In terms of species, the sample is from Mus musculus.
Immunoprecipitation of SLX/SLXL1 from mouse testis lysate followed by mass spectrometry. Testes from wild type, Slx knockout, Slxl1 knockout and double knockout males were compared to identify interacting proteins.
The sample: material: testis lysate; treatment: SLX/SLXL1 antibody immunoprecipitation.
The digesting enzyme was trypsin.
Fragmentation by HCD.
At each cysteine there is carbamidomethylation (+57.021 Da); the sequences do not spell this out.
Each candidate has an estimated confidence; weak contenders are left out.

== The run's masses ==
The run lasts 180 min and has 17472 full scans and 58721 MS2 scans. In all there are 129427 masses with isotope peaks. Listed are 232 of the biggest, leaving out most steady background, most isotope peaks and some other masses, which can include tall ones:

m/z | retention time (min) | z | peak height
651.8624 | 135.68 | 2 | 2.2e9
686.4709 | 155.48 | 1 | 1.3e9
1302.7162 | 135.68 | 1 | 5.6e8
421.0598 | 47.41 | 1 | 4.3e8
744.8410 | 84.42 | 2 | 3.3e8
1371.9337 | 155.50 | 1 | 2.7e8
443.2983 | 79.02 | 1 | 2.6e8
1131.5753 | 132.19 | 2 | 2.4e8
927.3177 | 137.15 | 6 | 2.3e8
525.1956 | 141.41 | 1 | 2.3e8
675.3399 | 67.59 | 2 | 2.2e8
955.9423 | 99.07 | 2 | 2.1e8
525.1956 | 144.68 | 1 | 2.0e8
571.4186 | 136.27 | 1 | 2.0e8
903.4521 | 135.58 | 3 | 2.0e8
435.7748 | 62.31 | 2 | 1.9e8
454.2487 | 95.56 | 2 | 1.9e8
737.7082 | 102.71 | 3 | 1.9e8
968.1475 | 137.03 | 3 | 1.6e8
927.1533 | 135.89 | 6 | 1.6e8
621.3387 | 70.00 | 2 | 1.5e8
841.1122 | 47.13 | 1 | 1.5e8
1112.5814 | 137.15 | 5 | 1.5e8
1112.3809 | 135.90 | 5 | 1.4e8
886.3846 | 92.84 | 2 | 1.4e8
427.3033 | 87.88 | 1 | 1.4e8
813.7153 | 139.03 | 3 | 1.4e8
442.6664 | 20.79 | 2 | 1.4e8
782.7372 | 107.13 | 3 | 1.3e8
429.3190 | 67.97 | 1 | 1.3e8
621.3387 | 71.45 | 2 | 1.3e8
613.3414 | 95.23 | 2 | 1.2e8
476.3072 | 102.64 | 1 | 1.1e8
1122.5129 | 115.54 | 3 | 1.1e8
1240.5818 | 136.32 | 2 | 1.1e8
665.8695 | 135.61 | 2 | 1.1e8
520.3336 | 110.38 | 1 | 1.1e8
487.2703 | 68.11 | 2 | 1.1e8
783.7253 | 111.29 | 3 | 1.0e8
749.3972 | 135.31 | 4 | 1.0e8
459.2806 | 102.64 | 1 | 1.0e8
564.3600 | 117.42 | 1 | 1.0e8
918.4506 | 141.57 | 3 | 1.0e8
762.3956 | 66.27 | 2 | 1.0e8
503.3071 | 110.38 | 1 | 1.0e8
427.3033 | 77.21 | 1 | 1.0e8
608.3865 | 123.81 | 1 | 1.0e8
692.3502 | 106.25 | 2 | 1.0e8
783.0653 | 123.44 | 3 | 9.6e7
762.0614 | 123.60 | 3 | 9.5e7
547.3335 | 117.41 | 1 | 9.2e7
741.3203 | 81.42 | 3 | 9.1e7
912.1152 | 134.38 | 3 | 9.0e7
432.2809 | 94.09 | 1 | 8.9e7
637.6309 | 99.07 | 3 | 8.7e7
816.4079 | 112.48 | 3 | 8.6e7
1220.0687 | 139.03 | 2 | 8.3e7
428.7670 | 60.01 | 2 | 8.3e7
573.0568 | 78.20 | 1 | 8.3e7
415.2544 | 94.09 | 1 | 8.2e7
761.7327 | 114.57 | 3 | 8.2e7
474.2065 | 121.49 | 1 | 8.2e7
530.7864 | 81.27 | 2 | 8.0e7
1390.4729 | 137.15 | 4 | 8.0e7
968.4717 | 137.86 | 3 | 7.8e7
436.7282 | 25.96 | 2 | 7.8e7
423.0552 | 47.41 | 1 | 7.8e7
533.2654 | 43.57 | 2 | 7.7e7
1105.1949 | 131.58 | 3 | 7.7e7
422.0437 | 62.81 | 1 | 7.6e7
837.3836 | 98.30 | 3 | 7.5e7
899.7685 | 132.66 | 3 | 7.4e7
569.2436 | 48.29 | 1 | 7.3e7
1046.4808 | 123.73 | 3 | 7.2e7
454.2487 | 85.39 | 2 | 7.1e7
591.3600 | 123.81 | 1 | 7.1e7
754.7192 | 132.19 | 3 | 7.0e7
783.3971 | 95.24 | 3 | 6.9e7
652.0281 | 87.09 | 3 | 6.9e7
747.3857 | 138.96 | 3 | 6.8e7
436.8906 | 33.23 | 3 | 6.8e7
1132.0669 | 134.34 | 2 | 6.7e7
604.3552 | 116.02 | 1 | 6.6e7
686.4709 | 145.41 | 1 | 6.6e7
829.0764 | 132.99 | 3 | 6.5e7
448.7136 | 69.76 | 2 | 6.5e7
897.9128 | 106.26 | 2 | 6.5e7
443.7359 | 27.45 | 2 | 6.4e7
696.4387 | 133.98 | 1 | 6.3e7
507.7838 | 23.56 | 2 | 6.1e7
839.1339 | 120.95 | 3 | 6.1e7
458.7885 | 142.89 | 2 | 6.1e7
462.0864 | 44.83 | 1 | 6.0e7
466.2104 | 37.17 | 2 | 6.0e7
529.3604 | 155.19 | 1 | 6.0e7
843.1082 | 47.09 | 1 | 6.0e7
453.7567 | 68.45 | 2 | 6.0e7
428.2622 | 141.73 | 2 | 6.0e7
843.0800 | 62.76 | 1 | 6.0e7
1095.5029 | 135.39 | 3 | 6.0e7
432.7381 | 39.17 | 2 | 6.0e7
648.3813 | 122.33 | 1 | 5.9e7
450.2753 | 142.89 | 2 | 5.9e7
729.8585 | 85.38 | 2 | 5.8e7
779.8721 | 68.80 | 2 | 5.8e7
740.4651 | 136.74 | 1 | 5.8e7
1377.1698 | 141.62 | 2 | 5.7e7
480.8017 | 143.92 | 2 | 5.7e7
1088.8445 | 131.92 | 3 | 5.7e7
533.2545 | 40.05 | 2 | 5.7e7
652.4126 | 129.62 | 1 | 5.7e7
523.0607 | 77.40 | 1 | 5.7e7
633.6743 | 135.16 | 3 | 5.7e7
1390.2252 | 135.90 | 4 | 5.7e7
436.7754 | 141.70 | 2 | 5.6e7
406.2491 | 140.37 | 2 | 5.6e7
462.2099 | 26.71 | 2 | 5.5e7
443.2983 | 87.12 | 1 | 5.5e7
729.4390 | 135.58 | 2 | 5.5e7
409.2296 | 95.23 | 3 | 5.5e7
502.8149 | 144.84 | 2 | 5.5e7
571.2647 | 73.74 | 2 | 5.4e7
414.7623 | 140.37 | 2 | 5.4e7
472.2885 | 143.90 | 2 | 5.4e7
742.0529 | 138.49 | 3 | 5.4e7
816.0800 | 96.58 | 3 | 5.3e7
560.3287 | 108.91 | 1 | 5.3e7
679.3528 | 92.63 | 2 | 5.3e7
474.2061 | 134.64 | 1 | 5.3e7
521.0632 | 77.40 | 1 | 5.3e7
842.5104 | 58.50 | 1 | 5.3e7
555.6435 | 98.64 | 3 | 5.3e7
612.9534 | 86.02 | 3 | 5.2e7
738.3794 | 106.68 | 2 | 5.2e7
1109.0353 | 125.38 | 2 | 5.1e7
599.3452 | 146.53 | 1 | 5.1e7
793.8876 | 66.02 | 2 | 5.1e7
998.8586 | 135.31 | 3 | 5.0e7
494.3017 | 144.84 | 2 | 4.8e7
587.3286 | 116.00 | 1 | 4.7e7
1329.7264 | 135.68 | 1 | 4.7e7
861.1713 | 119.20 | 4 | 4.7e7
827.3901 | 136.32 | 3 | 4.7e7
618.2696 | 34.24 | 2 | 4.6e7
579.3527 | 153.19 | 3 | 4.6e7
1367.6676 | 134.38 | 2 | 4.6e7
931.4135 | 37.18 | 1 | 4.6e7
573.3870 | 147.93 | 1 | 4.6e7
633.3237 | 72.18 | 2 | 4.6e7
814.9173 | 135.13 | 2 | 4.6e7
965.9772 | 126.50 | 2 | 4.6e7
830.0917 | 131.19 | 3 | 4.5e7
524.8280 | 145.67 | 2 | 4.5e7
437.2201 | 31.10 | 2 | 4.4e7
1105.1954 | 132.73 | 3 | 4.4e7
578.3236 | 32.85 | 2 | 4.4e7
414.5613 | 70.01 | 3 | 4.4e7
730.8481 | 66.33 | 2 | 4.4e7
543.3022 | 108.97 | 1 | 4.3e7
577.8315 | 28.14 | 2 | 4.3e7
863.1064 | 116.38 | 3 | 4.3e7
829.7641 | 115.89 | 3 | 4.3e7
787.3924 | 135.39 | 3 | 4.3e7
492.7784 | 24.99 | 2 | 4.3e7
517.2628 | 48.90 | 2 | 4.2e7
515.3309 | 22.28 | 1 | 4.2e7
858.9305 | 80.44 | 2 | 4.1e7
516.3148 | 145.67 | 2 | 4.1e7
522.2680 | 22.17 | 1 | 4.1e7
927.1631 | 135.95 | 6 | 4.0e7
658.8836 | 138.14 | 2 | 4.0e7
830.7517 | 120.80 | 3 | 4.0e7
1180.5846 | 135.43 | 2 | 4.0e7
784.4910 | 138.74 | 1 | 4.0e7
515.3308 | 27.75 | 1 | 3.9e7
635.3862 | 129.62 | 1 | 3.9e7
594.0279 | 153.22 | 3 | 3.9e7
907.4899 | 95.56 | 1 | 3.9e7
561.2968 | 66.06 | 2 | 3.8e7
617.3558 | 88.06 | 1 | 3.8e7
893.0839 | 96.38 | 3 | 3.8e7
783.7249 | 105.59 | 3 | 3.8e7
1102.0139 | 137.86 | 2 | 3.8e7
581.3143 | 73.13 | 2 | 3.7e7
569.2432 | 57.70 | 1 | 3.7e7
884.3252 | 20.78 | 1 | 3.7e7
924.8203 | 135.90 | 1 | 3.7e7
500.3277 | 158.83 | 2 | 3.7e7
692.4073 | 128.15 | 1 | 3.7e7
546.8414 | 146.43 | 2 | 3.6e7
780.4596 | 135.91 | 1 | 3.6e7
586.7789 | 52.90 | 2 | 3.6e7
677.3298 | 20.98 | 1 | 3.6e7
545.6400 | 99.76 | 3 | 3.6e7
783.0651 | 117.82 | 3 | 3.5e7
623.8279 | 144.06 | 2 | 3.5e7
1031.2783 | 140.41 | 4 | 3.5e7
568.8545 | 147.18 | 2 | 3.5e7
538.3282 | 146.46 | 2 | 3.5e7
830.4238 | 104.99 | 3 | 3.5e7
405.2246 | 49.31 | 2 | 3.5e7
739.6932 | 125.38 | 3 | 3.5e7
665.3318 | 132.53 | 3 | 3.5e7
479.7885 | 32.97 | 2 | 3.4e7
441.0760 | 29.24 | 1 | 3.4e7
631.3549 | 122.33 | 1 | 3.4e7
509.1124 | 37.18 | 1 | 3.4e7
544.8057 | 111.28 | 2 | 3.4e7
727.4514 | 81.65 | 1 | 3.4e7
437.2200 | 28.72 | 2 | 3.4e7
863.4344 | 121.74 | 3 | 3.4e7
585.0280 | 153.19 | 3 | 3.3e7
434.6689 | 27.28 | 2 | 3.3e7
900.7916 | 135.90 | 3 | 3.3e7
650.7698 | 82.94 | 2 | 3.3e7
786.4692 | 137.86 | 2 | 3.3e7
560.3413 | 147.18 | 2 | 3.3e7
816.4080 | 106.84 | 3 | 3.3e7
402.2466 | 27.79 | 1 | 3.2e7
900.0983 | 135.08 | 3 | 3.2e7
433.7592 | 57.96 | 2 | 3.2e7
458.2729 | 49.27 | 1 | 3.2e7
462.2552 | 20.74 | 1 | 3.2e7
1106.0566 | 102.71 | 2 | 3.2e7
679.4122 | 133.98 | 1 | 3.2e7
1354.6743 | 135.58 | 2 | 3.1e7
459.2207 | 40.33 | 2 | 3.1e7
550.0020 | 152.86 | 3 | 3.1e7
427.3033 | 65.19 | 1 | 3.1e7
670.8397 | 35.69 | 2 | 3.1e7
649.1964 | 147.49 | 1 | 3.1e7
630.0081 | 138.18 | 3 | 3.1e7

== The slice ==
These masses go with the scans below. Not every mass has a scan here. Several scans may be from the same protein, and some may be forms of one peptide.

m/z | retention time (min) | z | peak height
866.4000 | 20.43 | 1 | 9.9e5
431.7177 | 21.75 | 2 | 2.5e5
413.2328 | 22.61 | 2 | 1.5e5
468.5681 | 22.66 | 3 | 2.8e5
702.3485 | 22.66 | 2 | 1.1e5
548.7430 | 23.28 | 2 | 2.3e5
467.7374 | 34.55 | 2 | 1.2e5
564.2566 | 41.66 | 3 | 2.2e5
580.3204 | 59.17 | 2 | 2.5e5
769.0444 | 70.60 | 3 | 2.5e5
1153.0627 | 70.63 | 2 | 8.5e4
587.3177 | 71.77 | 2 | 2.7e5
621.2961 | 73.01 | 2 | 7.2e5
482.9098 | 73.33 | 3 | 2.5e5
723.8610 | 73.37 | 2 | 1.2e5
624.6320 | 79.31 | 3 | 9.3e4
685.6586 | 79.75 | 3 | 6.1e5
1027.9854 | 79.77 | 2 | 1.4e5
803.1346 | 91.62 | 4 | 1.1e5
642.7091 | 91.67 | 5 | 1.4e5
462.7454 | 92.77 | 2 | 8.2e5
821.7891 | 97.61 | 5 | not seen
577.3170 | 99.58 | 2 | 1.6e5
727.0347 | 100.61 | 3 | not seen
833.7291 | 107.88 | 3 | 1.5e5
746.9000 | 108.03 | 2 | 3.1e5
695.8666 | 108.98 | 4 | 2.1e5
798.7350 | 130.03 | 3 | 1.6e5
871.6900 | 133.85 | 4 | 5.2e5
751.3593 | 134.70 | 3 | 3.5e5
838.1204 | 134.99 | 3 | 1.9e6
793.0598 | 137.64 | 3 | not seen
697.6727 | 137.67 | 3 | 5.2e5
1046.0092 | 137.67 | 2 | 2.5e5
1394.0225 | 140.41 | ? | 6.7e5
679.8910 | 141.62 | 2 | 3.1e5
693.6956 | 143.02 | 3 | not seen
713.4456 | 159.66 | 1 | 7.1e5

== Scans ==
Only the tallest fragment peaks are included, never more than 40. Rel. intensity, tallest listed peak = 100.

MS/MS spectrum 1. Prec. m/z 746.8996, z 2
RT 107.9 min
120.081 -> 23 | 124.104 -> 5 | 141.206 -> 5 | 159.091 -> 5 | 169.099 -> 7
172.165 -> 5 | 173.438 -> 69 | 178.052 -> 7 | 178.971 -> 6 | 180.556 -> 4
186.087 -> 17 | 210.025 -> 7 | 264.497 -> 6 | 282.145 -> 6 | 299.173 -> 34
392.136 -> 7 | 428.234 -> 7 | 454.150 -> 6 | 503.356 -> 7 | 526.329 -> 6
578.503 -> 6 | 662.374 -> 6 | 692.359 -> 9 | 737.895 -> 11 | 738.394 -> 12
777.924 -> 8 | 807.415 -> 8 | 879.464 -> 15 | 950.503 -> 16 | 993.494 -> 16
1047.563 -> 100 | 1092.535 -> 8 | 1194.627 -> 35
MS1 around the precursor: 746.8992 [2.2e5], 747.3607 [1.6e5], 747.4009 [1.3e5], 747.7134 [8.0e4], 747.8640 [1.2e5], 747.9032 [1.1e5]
Ions assigned: 120.081 (imm F), 169.099 (int PA), 186.087 (b(2)), 282.145 (b(3)-NH3), 299.173 (b(3)), 428.234 (b(4)-H2O), 737.895 (parent-H2O++), 738.394 (parent-NH3++), 879.464 (y(7)), 950.503 (y(8)), 1047.563 (y(9)), 1194.627 (y(10))
Hits:
1) QGIFPASYVQINR - 0.90
From: Vinexin (Sorbs3, Q9R1Z8)

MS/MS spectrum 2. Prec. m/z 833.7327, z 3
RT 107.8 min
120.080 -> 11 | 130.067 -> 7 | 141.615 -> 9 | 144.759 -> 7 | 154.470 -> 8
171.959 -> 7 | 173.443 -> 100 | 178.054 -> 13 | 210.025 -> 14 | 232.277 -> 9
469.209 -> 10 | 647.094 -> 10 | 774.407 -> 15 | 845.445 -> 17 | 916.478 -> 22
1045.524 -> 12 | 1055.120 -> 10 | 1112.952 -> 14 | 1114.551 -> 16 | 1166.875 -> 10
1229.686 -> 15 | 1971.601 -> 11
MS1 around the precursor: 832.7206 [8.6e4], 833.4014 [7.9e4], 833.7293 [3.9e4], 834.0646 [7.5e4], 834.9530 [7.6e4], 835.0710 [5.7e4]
Ions assigned: 130.067 (y(2)-NH3++), 774.407 (y(7)), 845.445 (y(8)), 916.478 (y(9)), 1045.524 (y(10))
Hits:
1) ALEEDEPQGGEVSLEAAGDNLVEK - 0.60
From: Immunity related GTPase cinema (Irgc, D3Z720), if the peptide is right

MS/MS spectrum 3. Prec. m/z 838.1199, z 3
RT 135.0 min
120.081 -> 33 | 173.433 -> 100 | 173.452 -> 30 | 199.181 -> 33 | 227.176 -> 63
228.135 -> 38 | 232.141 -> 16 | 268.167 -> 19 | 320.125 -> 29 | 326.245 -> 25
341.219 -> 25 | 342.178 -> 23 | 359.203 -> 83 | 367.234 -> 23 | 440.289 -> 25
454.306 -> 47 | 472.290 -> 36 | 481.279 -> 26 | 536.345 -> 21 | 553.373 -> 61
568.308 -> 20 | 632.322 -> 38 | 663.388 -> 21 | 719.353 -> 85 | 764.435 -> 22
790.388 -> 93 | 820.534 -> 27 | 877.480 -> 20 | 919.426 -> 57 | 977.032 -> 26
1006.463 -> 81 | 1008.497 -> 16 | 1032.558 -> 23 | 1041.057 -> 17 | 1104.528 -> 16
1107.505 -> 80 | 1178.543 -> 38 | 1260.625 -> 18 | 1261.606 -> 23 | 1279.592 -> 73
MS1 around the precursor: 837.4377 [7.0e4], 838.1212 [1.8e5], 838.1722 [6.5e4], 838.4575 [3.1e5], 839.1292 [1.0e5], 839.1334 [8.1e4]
Ions assigned: 199.181 (a(2)), 227.176 (b(2)), 228.135 (y(4)-NH3++), 268.167 (int PGL), 326.245 (b(3)), 341.219 (int LVQ), 342.178 (y(3)-NH3), 359.203 (y(3)), 367.234 (int VPGL), 440.289 (int LVQV), 454.306 (b(4)), 472.290 (y(4)), 481.279 (int PGLVN), 536.345 (b(5)-NH3), 553.373 (b(5)), 568.308 (int PGLVNS), 632.322 (y(5)), 719.353 (y(6)), 790.388 (y(7)), 820.534 (b(8)), 919.426 (y(8)), 1006.463 (y(9)), 1107.505 (y(10)), 1178.543 (y(11)), 1261.606 (y(12)-H2O), 1279.592 (y(12))
Hits:
1) LLVQVPGLVNSITATSEASCLPSR - 0.99
From: Centriolar satellite-associated tubulin polyglutamylase complex regulator 1 (Cstpp1, Q8BHR8)

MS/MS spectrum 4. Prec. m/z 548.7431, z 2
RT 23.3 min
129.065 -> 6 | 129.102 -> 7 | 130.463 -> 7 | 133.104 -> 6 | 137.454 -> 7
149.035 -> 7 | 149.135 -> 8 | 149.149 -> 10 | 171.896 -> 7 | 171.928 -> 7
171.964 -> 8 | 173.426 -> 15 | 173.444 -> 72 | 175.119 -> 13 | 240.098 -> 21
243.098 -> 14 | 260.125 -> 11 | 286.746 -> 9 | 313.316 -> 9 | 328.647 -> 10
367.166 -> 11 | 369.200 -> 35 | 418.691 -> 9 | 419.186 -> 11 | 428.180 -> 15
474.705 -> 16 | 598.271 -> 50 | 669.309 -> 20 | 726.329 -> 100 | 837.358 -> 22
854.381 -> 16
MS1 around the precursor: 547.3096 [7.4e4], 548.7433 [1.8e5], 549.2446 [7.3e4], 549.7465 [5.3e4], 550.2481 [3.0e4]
Ions assigned: 129.065 (int GA), 175.119 (y(1)), 243.098 (b(2)), 369.200 (y(3)), 418.691 (y(9)-H2O++), 419.186 (y(9)-NH3++), 428.180 (b(4)), 598.271 (y(6)), 669.309 (y(7)), 726.329 (y(8)), 837.358 (y(9)-NH3), 854.381 (y(9))
Hits:
1) [Acetyl]-AEQGAGGDGHR - 0.99
From: Ensconsin (Map7, O88735)

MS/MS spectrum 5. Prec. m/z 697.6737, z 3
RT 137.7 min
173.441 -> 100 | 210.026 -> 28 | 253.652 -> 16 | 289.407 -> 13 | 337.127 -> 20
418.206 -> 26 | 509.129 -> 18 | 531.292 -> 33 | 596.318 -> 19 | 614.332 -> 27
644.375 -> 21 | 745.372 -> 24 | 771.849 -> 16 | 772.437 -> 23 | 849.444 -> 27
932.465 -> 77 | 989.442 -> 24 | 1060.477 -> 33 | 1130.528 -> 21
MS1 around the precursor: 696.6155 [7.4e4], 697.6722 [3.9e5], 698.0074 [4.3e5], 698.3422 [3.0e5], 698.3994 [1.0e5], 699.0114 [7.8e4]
Ions assigned: 418.206 (y(3)), 531.292 (y(4)), 596.318 (b(5)-H2O), 614.332 (b(5)), 644.375 (y(5)), 745.372 (b(6)), 772.437 (y(6)), 932.465 (y(7)), 989.442 (b(8)), 1060.477 (b(9))
Hits:
1) HVLTYMEDAVCQLLENR - 0.99
From: Centriolar satellite-associated tubulin polyglutamylase complex regulator 1 (Cstpp1, Q8BHR8)

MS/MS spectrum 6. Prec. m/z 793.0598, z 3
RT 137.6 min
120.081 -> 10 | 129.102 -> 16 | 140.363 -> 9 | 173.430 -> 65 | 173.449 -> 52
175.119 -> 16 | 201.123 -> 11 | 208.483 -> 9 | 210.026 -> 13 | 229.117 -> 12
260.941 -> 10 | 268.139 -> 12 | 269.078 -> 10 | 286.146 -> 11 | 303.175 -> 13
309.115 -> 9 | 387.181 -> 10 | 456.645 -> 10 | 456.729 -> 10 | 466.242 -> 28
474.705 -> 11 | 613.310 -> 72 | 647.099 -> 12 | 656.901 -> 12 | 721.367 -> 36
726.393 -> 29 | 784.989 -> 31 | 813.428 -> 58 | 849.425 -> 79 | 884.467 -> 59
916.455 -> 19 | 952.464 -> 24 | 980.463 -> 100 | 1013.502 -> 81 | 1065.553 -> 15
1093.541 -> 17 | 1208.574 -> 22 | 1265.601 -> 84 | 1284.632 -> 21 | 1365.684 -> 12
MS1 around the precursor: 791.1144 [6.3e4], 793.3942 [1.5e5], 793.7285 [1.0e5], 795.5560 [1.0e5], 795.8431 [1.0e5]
Ions assigned: 120.081 (imm F), 175.119 (y(1)), 201.123 (int SL), 229.117 (int LD), 268.139 (b(2)), 286.146 (y(2)-NH3), 303.175 (y(2)), 466.242 (y(3)), 613.310 (y(4)), 721.367 (b(7)), 726.393 (y(5)), 813.428 (y(6)), 849.425 (b(9)), 884.467 (y(7)), 952.464 (a(10)), 980.463 (b(10)), 1013.502 (y(8)), 1065.553 (a(11)), 1093.541 (b(11)), 1208.574 (b(12)), 1265.601 (b(13)), 1284.632 (y(11))
Hits:
1) [Gln->pyro-Glu]-QRPALGDAGMLDGVEASLFYQR - 0.99
From: Centriolar satellite-associated tubulin polyglutamylase complex regulator 1 (Cstpp1, Q8BHR8)

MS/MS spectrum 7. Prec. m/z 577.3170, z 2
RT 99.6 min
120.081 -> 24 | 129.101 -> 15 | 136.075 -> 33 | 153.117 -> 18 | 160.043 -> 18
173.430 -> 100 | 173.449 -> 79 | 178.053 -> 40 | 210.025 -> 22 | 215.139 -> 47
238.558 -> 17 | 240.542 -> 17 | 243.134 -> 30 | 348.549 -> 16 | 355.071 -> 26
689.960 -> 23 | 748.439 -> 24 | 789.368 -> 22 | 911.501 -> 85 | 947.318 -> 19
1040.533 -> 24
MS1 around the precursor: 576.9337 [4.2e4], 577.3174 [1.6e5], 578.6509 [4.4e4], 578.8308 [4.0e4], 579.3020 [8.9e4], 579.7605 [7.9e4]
Ions assigned: 120.081 (imm F), 129.101 (y(1)-H2O), 136.075 (imm Y), 215.139 (a(2)), 243.134 (b(2)), 748.439 (y(6)), 911.501 (y(7)), 1040.533 (y(8))
Hits:
1) LEYNFQVLK - 0.90
From: Dynein regulatory complex protein 1 (Drc1, Q3USS3)

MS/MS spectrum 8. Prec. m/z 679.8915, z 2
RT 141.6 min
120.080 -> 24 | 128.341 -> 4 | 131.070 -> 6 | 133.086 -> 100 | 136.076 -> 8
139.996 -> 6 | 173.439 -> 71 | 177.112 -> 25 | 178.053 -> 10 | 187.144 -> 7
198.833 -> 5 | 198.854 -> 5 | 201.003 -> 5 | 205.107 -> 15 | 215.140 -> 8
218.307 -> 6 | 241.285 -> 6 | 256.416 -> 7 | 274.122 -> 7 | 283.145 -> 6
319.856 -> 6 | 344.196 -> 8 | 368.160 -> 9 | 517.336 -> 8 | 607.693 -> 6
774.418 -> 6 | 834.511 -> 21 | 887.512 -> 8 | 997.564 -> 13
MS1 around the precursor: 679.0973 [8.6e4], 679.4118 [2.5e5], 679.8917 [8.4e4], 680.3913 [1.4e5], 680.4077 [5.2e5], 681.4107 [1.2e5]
Ions assigned: 120.080 (imm F), 136.076 (imm Y), 187.144 (a(2)), 215.140 (b(2)), 344.196 (b(3)-H2O), 368.160 (int FYG), 517.336 (y(5)), 834.511 (y(8)), 997.564 (y(9))
Hits:
1) LTFYGFLVALSK - 0.90
From: Centriolar satellite-associated tubulin polyglutamylase complex regulator 1 (Cstpp1, Q8BHR8)

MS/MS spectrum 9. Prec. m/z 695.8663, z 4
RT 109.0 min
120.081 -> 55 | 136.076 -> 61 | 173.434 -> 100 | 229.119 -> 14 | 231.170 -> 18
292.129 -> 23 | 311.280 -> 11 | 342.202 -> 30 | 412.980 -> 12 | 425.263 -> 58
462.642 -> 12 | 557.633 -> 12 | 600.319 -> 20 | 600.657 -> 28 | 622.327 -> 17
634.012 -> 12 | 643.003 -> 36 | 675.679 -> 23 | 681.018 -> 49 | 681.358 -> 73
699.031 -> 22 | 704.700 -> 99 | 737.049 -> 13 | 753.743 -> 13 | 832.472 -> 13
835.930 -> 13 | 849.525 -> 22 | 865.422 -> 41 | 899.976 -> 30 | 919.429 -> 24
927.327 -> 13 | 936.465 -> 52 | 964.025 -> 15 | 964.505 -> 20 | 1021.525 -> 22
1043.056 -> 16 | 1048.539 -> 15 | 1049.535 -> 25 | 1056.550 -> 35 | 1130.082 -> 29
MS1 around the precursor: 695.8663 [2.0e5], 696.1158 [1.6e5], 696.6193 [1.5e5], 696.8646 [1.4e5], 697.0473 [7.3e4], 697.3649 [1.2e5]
Ions assigned: none made
Hits: no confident match

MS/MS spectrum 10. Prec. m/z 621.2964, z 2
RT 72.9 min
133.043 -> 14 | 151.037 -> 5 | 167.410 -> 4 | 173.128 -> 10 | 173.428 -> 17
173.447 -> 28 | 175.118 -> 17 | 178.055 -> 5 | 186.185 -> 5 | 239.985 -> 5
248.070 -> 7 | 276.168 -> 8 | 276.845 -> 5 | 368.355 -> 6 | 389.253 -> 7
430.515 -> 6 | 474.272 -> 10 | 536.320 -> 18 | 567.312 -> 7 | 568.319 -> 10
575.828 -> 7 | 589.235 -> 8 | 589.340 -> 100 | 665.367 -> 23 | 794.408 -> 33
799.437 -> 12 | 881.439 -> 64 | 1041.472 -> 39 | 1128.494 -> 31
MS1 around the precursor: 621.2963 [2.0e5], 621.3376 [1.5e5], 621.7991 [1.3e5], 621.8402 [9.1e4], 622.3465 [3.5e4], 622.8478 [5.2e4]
Ions assigned: 133.043 (imm C(cam)), 173.128 (a(2)), 175.118 (y(1)), 248.070 (int SC), 276.168 (y(2)), 389.253 (y(3)), 536.320 (y(4)), 665.367 (y(5)), 794.408 (y(6)), 881.439 (y(7)), 1041.472 (y(8)), 1128.494 (y(9))
Hits:
1) LSCSEEFLTR - 0.99
From: CDIP transferase, opposite strand (Cdiptos, A0A1D5RM53)

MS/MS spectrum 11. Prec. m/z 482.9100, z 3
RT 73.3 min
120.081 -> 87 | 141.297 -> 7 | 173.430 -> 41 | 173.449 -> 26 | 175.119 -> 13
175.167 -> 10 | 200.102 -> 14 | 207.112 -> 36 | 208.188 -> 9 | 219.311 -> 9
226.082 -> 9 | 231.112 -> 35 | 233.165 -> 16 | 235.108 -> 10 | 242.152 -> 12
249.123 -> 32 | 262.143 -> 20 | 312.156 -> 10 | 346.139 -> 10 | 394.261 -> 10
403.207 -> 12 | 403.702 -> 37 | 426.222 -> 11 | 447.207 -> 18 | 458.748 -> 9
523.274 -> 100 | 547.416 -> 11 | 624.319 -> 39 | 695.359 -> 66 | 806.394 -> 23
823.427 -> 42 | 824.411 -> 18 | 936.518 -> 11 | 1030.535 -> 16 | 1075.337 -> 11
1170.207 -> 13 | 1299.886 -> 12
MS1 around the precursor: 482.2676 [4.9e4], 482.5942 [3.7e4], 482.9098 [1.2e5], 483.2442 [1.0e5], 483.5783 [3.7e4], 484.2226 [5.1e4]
Ions assigned: 120.081 (imm F), 175.119 (y(1)), 200.102 (int QA), 207.112 (int FS-CO), 235.108 (int FS), 242.152 (int IQ), 249.123 (a(2)), 262.143 (y(4)++), 346.139 (b(3)-H2O), 403.207 (y(7)-H2O++), 403.702 (y(7)-NH3++), 426.222 (y(3)), 523.274 (y(4)), 624.319 (y(5)), 695.359 (y(6)), 806.394 (y(7)-NH3), 823.427 (y(7)), 936.518 (y(8))
Hits:
1) EFSFIQATPHNR - 0.99
From: Centriolar satellite-associated tubulin polyglutamylase complex regulator 1 (Cstpp1, Q8BHR8)

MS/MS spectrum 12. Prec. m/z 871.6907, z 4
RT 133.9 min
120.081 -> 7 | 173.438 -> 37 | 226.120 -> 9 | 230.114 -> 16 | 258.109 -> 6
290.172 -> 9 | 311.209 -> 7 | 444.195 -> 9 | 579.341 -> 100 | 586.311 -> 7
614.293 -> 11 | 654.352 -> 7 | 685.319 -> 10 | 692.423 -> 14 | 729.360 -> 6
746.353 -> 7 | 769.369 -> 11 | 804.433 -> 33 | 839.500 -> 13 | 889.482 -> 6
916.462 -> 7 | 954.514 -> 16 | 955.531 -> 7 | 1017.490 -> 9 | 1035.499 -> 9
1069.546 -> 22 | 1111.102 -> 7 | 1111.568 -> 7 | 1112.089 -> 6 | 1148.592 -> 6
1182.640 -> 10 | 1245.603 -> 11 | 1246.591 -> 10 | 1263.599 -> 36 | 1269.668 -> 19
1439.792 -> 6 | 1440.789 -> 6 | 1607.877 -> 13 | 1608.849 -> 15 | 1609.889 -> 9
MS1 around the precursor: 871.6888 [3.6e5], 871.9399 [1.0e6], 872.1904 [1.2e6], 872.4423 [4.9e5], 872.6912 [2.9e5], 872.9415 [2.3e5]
Ions assigned: 120.081 (imm F), 226.120 (int PAG), 230.114 (a(2)), 258.109 (b(2)), 290.172 (y(5)++), 444.195 (int PSMQ), 579.341 (y(5)), 692.423 (y(6)), 729.360 (b(7)-H2O), 804.433 (y(15)++), 839.500 (y(7)), 889.482 (y(17)++), 954.514 (y(8)), 1017.490 (b(10)-H2O), 1035.499 (b(10)), 1069.546 (y(9)), 1111.102 (y(21)++), 1148.592 (b(11)), 1182.640 (y(10)), 1245.603 (b(12)-H2O), 1246.591 (b(12)-NH3), 1263.599 (b(12)), 1269.668 (y(11)), 1439.792 (y(13)), 1440.789 (y(13) isotope), 1607.877 (y(15))
Hits:
1) EQLAHPASSNLDPSMQGLPAGLSLDDFIPGHLR - 0.90
From: Vinexin (Sorbs3, Q9R1Z8)

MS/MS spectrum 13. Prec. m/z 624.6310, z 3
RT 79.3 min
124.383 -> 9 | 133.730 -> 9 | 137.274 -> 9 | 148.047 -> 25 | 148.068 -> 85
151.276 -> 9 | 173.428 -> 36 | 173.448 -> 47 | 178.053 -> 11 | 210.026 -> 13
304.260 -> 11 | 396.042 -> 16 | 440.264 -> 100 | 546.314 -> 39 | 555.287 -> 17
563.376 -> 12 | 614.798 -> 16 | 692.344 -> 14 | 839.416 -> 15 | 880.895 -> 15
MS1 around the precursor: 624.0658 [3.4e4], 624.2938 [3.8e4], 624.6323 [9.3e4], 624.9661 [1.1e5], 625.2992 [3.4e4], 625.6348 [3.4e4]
Ions assigned: 440.264 (y(4)), 555.287 (y(5)), 614.798 (y(10)++), 692.344 (y(6)), 839.416 (y(7))
Hits:
1) NGGSNTLNFQFHDPAPR - 0.90
From: Vinexin (Sorbs3, Q9R1Z8)

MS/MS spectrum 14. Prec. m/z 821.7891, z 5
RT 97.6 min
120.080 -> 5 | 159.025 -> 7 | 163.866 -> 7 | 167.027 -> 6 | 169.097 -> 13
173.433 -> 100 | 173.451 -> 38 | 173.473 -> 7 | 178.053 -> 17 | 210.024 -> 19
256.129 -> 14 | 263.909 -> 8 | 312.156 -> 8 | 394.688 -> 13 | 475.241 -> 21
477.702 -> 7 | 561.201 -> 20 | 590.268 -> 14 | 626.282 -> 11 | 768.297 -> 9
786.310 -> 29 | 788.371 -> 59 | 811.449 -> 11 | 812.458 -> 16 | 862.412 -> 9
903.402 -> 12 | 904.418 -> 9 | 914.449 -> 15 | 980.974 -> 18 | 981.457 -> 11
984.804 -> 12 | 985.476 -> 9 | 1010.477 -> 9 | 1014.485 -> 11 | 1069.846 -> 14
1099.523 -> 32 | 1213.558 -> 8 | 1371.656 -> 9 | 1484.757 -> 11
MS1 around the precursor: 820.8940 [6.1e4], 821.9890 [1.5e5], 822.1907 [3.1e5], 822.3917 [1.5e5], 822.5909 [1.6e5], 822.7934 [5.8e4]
Ions assigned: 256.129 (int PAS), 312.156 (int PVD), 394.688 (y(7)++), 475.241 (y(4)), 561.201 (b(5)), 590.268 (y(5)), 768.297 (b(7)-H2O), 786.310 (b(7)), 788.371 (y(7)), 903.402 (y(8)), 1099.523 (y(10))
Hits:
1) LCDDGPQLPASPNPTTTAHLSSHSHPSSIPVDPTDWGGR - 0.60
From: Vinexin (Sorbs3, Q9R1Z8), if the peptide is right

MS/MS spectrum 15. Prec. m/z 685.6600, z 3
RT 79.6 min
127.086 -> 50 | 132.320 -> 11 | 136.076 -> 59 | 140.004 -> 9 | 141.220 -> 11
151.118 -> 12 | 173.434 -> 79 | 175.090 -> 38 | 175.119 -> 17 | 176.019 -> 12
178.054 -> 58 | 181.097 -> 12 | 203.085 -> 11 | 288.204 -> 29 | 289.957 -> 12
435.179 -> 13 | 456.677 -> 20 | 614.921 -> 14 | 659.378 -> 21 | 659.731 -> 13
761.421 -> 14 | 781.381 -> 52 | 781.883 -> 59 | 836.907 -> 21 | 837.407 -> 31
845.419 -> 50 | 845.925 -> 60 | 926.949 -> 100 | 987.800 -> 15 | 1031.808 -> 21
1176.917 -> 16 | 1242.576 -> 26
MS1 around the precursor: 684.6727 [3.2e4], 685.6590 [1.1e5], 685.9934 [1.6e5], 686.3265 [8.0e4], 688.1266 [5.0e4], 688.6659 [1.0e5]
Ions assigned: 136.076 (imm Y), 175.090 (a(2)), 175.119 (y(1)), 203.085 (b(2)), 288.204 (y(2)), 659.378 (y(5)), 781.381 (y(12)++), 781.883 (y(12)++ isotope), 836.907 (y(13)-NH3++), 837.407 (y(13)-NH3++ isotope), 845.419 (y(13)++), 845.925 (y(13)++ isotope), 926.949 (y(14)++)
Hits:
1) AMYQYRPQNEDELELR - 0.90
From: Vinexin (Sorbs3, Q9R1Z8)

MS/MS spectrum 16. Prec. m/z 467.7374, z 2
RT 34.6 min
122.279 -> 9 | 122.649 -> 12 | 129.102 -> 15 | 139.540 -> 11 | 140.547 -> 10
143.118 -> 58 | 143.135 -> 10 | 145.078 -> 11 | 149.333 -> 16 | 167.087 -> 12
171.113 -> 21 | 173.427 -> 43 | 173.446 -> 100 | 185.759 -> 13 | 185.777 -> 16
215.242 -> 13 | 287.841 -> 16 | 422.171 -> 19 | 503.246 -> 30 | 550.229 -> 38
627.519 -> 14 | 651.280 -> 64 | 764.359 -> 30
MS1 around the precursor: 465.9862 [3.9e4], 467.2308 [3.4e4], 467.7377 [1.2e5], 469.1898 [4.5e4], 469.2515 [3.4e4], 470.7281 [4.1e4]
Ions assigned: 129.102 (y(1)-H2O), 143.118 (a(2)), 171.113 (b(2)), 422.171 (y(3)), 550.229 (y(5)), 651.280 (y(6)), 764.359 (y(7))
Hits:
1) AVITGACDK - 0.99
From: Prokineticin-2 (Prok2, Q9QXU7)

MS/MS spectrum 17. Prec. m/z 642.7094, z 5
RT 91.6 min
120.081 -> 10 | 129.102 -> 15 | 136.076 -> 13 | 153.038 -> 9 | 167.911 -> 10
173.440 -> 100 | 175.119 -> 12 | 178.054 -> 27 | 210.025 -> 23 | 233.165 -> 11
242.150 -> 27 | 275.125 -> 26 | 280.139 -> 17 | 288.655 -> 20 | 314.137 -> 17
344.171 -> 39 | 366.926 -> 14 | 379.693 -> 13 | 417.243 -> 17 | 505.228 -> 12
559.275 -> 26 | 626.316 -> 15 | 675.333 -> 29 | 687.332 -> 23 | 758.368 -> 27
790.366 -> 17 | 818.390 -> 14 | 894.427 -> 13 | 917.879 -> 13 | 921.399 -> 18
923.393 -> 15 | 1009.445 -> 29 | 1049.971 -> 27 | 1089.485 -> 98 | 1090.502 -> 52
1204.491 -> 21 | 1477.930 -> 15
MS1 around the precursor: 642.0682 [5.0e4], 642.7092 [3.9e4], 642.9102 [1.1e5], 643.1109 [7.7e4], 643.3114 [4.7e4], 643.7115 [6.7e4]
Ions assigned: 175.119 (y(1)), 242.150 (int ALG), 275.125 (b(2)), 280.139 (b(5)++), 314.137 (b(3)-H2O), 344.171 (b(6)++), 379.693 (b(7)++), 417.243 (y(3)), 559.275 (b(5)), 626.316 (int PDKGDL), 675.333 (y(5)), 687.332 (b(6)), 758.368 (b(7)), 790.366 (y(6)), 921.399 (y(7)), 1089.485 (y(9)), 1204.491 (y(10))
Hits:
1) HHGINQALGALPDKGDLMHDPAMDEELER - 0.90
From: Centriolar satellite-associated tubulin polyglutamylase complex regulator 1 (Cstpp1, Q8BHR8)

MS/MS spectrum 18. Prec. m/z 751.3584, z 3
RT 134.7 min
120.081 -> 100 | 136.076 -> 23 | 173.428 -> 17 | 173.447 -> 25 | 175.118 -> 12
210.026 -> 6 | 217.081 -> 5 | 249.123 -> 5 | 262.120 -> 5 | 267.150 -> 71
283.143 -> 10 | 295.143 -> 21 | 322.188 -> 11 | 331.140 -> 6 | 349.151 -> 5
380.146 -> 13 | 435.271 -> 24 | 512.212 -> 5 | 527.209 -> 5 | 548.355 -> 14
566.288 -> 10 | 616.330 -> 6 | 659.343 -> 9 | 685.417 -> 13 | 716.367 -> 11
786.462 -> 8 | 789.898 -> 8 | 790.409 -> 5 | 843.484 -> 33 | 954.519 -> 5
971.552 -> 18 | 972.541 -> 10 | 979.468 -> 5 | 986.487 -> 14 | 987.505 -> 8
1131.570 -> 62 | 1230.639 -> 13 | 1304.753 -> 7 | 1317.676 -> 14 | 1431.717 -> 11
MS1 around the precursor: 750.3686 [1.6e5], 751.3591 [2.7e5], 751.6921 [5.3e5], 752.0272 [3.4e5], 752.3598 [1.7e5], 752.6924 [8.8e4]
Ions assigned: 120.081 (imm F), 136.076 (imm Y), 175.118 (y(1)), 217.081 (int TD), 249.123 (int FT), 262.120 (int FN), 267.150 (a(2)), 295.143 (b(2)), 322.188 (y(2)), 331.140 (int FNS-H2O), 349.151 (int FNS), 380.146 (int TDY), 435.271 (y(3)), 512.212 (int YFNS), 548.355 (y(4)), 566.288 (y(9)++), 659.343 (y(11)++), 685.417 (y(5)), 716.367 (y(12)++), 786.462 (y(6)), 789.898 (y(13)++), 843.484 (y(7)), 954.519 (y(8)-NH3), 971.552 (y(8)), 979.468 (y(16)++), 1131.570 (y(9)), 1230.639 (y(10)), 1317.676 (y(11)), 1431.717 (y(12))
Hits:
1) FFTDYFNSVCQGTHILFR - 0.99
From: Centriolar satellite-associated tubulin polyglutamylase complex regulator 1 (Cstpp1, Q8BHR8)

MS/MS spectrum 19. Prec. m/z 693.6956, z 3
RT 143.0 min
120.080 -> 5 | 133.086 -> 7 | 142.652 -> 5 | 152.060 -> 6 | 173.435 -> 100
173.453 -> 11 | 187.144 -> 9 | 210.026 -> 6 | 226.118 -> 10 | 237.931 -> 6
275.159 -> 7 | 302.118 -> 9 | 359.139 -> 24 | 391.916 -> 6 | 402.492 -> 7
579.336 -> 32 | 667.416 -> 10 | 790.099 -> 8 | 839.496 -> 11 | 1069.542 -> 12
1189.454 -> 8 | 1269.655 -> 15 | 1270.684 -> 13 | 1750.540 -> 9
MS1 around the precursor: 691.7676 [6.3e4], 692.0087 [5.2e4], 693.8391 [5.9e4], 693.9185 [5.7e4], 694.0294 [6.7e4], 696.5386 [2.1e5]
Compared with scan 12, the neutral mass is about 1404.67 Da lighter. Recurring here: that scan's y(5), y(7), y(9) and y(11).
Ions assigned: 120.080 (imm F), 226.118 (int PAG), 302.118 (b(2)), 359.139 (b(3)), 579.336 (y(5)), 839.496 (y(7)), 1069.542 (y(9)), 1269.655 (y(11))
Hits:
1) [Acetyl]-MQGLPAGLSLDDFIPGHLR - 0.90
From: Vinexin (Sorbs3, Q9R1Z8)

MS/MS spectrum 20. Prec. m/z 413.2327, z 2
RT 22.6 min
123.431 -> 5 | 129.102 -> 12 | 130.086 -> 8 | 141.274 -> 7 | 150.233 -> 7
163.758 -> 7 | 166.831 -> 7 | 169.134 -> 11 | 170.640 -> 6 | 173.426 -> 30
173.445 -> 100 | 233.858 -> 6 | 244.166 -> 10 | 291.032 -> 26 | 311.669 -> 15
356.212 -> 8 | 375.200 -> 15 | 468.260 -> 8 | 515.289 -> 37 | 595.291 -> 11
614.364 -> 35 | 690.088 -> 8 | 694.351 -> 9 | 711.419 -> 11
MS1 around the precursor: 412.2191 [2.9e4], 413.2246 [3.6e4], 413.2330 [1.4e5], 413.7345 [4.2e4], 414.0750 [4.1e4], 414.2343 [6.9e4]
Ions assigned: 129.102 (y(1)-H2O), 130.086 (y(1)-NH3), 244.166 (y(2)), 356.212 (y(6)++), 468.260 (int PVDR), 515.289 (y(4)), 614.364 (y(5)), 711.419 (y(6))
Hits:
1) NPVDRPK - 0.99
From: Ensconsin (Map7, O88735)

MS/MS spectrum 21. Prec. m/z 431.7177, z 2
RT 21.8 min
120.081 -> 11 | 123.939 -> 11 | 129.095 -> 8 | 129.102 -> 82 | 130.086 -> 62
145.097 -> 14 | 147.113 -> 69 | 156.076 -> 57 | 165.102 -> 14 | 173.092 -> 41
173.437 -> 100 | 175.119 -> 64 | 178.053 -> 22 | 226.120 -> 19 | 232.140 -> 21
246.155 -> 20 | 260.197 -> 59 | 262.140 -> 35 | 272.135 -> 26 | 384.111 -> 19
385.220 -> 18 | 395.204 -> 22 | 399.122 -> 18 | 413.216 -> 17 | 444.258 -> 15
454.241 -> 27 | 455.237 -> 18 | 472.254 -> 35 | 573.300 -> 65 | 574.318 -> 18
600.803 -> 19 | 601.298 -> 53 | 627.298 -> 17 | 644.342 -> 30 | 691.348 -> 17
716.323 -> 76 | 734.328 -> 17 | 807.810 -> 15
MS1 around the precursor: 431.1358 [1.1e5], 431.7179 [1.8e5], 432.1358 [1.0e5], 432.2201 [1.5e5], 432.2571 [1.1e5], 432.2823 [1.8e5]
Ions assigned: 129.102 (y(1)-H2O), 130.086 (y(1)-NH3), 147.113 (y(1)), 262.140 (y(2)), 272.135 (b(2)), 385.220 (b(3)), 444.258 (a(4)), 454.241 (b(4)-H2O), 472.254 (b(4)), 573.300 (a(5)), 601.298 (b(5)), 716.323 (b(6))
Hits:
1) RDLSEDK - 0.80
From: Immunity related GTPase cinema (Irgc, D3Z720), if the peptide is right

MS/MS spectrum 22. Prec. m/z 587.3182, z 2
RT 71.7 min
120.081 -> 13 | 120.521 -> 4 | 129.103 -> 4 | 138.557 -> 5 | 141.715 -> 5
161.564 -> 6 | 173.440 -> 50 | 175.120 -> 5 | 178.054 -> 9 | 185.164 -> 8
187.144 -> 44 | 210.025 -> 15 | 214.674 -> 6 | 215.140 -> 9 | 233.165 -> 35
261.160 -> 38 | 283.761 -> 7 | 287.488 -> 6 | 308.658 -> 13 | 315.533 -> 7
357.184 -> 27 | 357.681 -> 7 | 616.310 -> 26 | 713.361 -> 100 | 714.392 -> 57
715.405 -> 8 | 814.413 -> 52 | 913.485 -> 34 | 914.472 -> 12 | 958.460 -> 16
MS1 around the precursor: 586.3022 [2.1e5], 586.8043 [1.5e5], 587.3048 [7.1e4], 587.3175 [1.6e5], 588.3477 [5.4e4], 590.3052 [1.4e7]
Ions assigned: 120.081 (imm F), 175.120 (y(1)), 233.165 (a(2)), 261.160 (b(2)), 308.658 (y(6)++), 357.184 (y(7)++), 616.310 (y(6)), 713.361 (y(7)), 814.413 (y(8)), 913.485 (y(9))
Hits:
1) LFVTPPEGSAR - 0.99
From: Ensconsin (Map7, O88735)

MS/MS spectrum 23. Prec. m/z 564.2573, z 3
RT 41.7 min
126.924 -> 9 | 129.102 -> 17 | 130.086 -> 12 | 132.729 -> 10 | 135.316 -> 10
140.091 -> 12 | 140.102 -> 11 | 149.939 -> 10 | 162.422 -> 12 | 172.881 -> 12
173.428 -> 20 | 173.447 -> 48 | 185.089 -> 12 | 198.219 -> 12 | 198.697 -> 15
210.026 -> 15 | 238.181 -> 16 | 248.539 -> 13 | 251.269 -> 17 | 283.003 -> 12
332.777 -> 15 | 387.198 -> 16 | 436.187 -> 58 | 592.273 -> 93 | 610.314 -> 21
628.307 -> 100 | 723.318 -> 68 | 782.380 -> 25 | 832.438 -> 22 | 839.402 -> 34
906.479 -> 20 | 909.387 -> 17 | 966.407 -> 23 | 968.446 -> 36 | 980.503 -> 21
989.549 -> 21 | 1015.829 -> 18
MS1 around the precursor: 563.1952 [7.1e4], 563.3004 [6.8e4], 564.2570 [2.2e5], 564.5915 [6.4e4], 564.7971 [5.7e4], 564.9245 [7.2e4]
Ions assigned: 129.102 (y(1)-H2O), 130.086 (y(1)-NH3), 387.198 (b(3)), 436.187 (y(3)), 592.273 (y(5)), 628.307 (b(6)), 723.318 (y(6)), 782.380 (b(8)), 839.402 (b(9)), 909.387 (y(8)), 966.407 (y(9)), 968.446 (b(10))
Hits:
1) TERPSGPGGEMGVCEK - 0.99
From: Zinc finger protein RFP (Trim27, Q62158)

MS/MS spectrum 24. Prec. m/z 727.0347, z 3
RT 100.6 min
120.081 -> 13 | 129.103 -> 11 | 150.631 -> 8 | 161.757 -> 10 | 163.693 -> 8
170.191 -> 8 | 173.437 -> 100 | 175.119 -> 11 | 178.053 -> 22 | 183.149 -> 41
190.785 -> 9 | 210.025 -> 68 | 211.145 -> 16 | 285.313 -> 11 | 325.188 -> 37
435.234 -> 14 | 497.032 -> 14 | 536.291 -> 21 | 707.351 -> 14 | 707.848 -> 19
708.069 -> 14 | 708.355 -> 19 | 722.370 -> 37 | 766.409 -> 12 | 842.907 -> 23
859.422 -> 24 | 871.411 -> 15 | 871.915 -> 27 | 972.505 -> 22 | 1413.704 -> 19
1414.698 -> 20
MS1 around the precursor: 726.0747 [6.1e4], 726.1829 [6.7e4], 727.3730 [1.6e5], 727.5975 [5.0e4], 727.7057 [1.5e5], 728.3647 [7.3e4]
Ions assigned: 175.119 (y(1)), 183.149 (a(2)), 211.145 (b(2)), 325.188 (b(3)), 435.234 (y(3)), 536.291 (y(4)), 707.351 (y(11)++), 707.848 (y(11)++ isotope), 708.355 (y(11)++ 2nd isotope), 722.370 (y(5)), 766.409 (b(8)), 842.907 (y(14)++), 859.422 (y(6)), 871.411 (y(15)++), 871.915 (y(15)++ isotope), 972.505 (y(7)), 1413.704 (y(11)), 1414.698 (y(11) isotope)
Hits:
1) PINLGPSSPNTEIHWTPYR - 0.99
From: Vinexin (Sorbs3, Q9R1Z8)

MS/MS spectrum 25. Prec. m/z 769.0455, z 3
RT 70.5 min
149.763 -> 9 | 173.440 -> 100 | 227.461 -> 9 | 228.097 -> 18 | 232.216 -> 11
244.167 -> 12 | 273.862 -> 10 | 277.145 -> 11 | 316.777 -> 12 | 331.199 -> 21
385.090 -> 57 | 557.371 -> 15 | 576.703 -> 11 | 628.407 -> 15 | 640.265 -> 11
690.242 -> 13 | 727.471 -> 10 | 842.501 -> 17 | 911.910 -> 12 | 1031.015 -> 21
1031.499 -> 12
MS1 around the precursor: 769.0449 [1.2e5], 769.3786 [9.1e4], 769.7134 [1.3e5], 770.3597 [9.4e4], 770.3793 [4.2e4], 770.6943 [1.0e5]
Ions assigned: 228.097 (b(3)-H2O), 244.167 (y(2)), 331.199 (y(3)), 557.371 (y(5)), 628.407 (y(6)), 727.471 (y(7)), 842.501 (y(8))
Hits:
1) SSASSLNNKEDNESDVALLSPK - 0.90
From: Vinexin (Sorbs3, Q9R1Z8)

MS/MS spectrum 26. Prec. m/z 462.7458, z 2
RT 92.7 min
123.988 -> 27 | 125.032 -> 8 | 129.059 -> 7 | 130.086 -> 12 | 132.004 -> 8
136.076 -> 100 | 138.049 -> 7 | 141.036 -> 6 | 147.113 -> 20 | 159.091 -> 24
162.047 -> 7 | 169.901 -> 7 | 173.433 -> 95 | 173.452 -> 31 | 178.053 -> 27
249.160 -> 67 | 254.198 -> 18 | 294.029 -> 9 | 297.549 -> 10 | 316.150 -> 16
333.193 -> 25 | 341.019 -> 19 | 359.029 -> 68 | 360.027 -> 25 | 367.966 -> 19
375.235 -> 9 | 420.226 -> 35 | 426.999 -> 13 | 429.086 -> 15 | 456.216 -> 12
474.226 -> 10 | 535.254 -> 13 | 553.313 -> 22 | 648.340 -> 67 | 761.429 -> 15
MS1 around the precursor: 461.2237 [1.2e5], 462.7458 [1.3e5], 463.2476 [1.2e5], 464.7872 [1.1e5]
Ions assigned: 130.086 (y(1)-NH3), 136.076 (imm Y), 147.113 (y(1)), 159.091 (imm W), 249.160 (a(2)), 316.150 (int LDS), 333.193 (y(2)), 420.226 (y(3)), 535.254 (y(4)), 648.340 (y(5)), 761.429 (y(6))
Hits:
1) YILDSWK - 0.99
From: Immunity related GTPase cinema (Irgc, D3Z720)

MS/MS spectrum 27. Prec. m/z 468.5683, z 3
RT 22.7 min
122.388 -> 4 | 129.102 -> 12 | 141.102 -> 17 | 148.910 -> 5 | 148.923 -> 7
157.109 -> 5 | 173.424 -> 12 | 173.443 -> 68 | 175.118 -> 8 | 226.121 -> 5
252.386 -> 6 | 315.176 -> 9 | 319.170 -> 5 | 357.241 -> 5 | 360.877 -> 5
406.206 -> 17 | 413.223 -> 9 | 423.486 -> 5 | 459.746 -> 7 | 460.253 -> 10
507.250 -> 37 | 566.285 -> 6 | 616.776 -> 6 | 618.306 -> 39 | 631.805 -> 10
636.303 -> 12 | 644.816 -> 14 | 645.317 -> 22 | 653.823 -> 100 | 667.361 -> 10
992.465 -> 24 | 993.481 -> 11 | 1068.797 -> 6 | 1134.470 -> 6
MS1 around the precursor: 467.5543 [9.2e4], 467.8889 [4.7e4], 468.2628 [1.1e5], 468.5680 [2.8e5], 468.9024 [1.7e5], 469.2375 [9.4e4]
Ions assigned: 141.102 (a(2)), 157.109 (y(1)-H2O), 175.118 (y(1)), 315.176 (int ASR), 319.170 (y(3)), 406.206 (y(4)), 507.250 (y(5)), 618.306 (y(12)++), 636.303 (y(6)), 644.816 (y(13)-H2O++), 645.317 (y(13)-NH3++), 653.823 (y(13)++), 667.361 (b(7)), 992.465 (y(10))
Hits:
1) PASRPGTTETSSGR - 0.99
From: Vinexin (Sorbs3, Q9R1Z8)

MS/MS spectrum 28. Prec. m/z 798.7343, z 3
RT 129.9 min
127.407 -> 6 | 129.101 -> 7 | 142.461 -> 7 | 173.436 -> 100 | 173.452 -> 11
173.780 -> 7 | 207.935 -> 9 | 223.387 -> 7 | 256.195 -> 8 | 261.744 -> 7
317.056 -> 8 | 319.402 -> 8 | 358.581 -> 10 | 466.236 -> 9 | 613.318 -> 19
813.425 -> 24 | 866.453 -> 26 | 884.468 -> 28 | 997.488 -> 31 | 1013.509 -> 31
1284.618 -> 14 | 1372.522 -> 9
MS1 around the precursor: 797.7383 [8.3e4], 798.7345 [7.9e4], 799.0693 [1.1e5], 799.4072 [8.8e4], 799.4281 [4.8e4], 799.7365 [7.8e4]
Relative to scan 6, the neutral mass is about 17.02 Da heavier. The peaks in common include that scan's y(3), y(4), y(6), y(7), y(8) and y(11). Shifted by that mass: that scan's b(9) to 866.453, b(10) to 997.488.
Ions assigned: 466.236 (y(3)), 613.318 (y(4)), 813.425 (y(6)), 866.453 (b(9)), 884.468 (y(7)), 997.488 (b(10)), 1013.509 (y(8)), 1284.618 (y(11))
Hits:
1) QRPALGDAGMLDGVEASLFYQR - 0.90
From: Centriolar satellite-associated tubulin polyglutamylase complex regulator 1 (Cstpp1, Q8BHR8)

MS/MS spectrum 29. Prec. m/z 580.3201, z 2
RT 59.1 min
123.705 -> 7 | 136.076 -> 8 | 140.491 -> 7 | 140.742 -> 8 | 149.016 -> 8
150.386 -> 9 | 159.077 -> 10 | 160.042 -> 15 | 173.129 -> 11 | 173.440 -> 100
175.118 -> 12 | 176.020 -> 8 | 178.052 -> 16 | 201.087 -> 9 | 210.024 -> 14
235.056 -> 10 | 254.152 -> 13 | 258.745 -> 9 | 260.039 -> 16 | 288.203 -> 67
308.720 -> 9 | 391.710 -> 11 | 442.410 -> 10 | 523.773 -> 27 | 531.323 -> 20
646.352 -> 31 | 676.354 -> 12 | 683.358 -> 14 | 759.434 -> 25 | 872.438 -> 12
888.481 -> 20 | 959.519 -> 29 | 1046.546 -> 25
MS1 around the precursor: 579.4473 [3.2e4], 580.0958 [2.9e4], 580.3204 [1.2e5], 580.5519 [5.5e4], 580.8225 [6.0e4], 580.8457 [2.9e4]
Ions assigned: 159.077 (int SA), 173.129 (a(2)), 175.118 (y(1)), 201.087 (int AE), 254.152 (b(3)-H2O), 288.203 (y(2)), 523.773 (y(9)++), 531.323 (y(4)), 646.352 (y(5)), 759.434 (y(6)), 872.438 (b(8)), 888.481 (y(7)), 959.519 (y(8)), 1046.546 (y(9))
Hits:
1) LSAELDKDLR - 0.99
From: Vinexin (Sorbs3, Q9R1Z8)

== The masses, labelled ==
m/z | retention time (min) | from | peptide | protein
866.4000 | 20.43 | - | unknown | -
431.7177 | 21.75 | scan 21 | RDLSEDK (uncertain) | Irgc, if the peptide is right
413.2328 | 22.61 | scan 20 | NPVDRPK | Map7
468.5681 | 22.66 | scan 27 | PASRPGTTETSSGR | Sorbs3
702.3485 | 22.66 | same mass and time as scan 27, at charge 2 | PASRPGTTETSSGR | Sorbs3
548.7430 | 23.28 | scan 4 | [Acetyl]-AEQGAGGDGHR | Map7
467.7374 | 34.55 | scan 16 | AVITGACDK | Prok2
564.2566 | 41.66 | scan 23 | TERPSGPGGEMGVCEK | Trim27
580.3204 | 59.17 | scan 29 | LSAELDKDLR | Sorbs3
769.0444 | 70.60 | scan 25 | SSASSLNNKEDNESDVALLSPK | Sorbs3
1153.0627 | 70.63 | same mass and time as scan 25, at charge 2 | SSASSLNNKEDNESDVALLSPK | Sorbs3
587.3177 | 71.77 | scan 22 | LFVTPPEGSAR | Map7
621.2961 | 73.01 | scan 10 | LSCSEEFLTR | Cdiptos
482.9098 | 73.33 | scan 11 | EFSFIQATPHNR | Cstpp1
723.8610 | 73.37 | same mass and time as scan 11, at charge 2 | EFSFIQATPHNR | Cstpp1
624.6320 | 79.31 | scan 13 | NGGSNTLNFQFHDPAPR | Sorbs3
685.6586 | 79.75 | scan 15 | AMYQYRPQNEDELELR | Sorbs3
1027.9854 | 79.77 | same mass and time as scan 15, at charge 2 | AMYQYRPQNEDELELR | Sorbs3
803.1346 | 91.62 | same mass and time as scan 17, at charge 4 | HHGINQALGALPDKGDLMHDPAMDEELER | Cstpp1
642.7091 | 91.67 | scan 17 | HHGINQALGALPDKGDLMHDPAMDEELER | Cstpp1
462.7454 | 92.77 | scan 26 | YILDSWK | Irgc
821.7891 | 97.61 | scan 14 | LCDDGPQLPASPNPTTTAHLSSHSHPSSIPVDPTDWGGR (uncertain) | Sorbs3, if the peptide is right
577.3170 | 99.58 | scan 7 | LEYNFQVLK | Drc1
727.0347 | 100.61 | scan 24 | PINLGPSSPNTEIHWTPYR | Sorbs3
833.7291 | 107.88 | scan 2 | ALEEDEPQGGEVSLEAAGDNLVEK (uncertain) | Irgc, if the peptide is right
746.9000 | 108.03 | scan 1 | QGIFPASYVQINR | Sorbs3
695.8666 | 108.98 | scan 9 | unknown | -
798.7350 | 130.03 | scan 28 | QRPALGDAGMLDGVEASLFYQR | Cstpp1
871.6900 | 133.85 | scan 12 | EQLAHPASSNLDPSMQGLPAGLSLDDFIPGHLR | Sorbs3
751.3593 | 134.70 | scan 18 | FFTDYFNSVCQGTHILFR | Cstpp1
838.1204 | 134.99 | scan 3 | LLVQVPGLVNSITATSEASCLPSR | Cstpp1
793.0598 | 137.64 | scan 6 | [Gln->pyro-Glu]-QRPALGDAGMLDGVEASLFYQR | Cstpp1
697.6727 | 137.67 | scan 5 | HVLTYMEDAVCQLLENR | Cstpp1
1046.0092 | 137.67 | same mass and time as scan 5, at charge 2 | HVLTYMEDAVCQLLENR | Cstpp1
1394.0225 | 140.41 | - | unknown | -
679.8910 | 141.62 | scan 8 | LTFYGFLVALSK | Cstpp1
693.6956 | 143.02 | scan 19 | [Acetyl]-MQGLPAGLSLDDFIPGHLR | Sorbs3
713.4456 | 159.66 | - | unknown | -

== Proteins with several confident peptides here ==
- Scans 1, 12, 13, 15, 19, 24, 25, 27 and 29: 9 peptides of Vinexin (Sorbs3, Q9R1Z8). These scans cover residues 10-31, 40-72, 89-105, 241-254, 340-349, 566-578 and 662-696 of its 733 residues. Scan 14 may belong here too.
- Scans 3, 5, 6, 8, 11, 17, 18 and 28: 7 peptides of Centriolar satellite-associated tubulin polyglutamylase complex regulator 1 (Cstpp1, Q8BHR8). These scans cover residues 19-35, 46-75, 184-205 and 233-297 of its 331 residues.
- Scans 4, 20 and 22: 3 peptides of Ensconsin (Map7, O88735). These scans cover residues 2-12 and 267-284 of its 730 residues.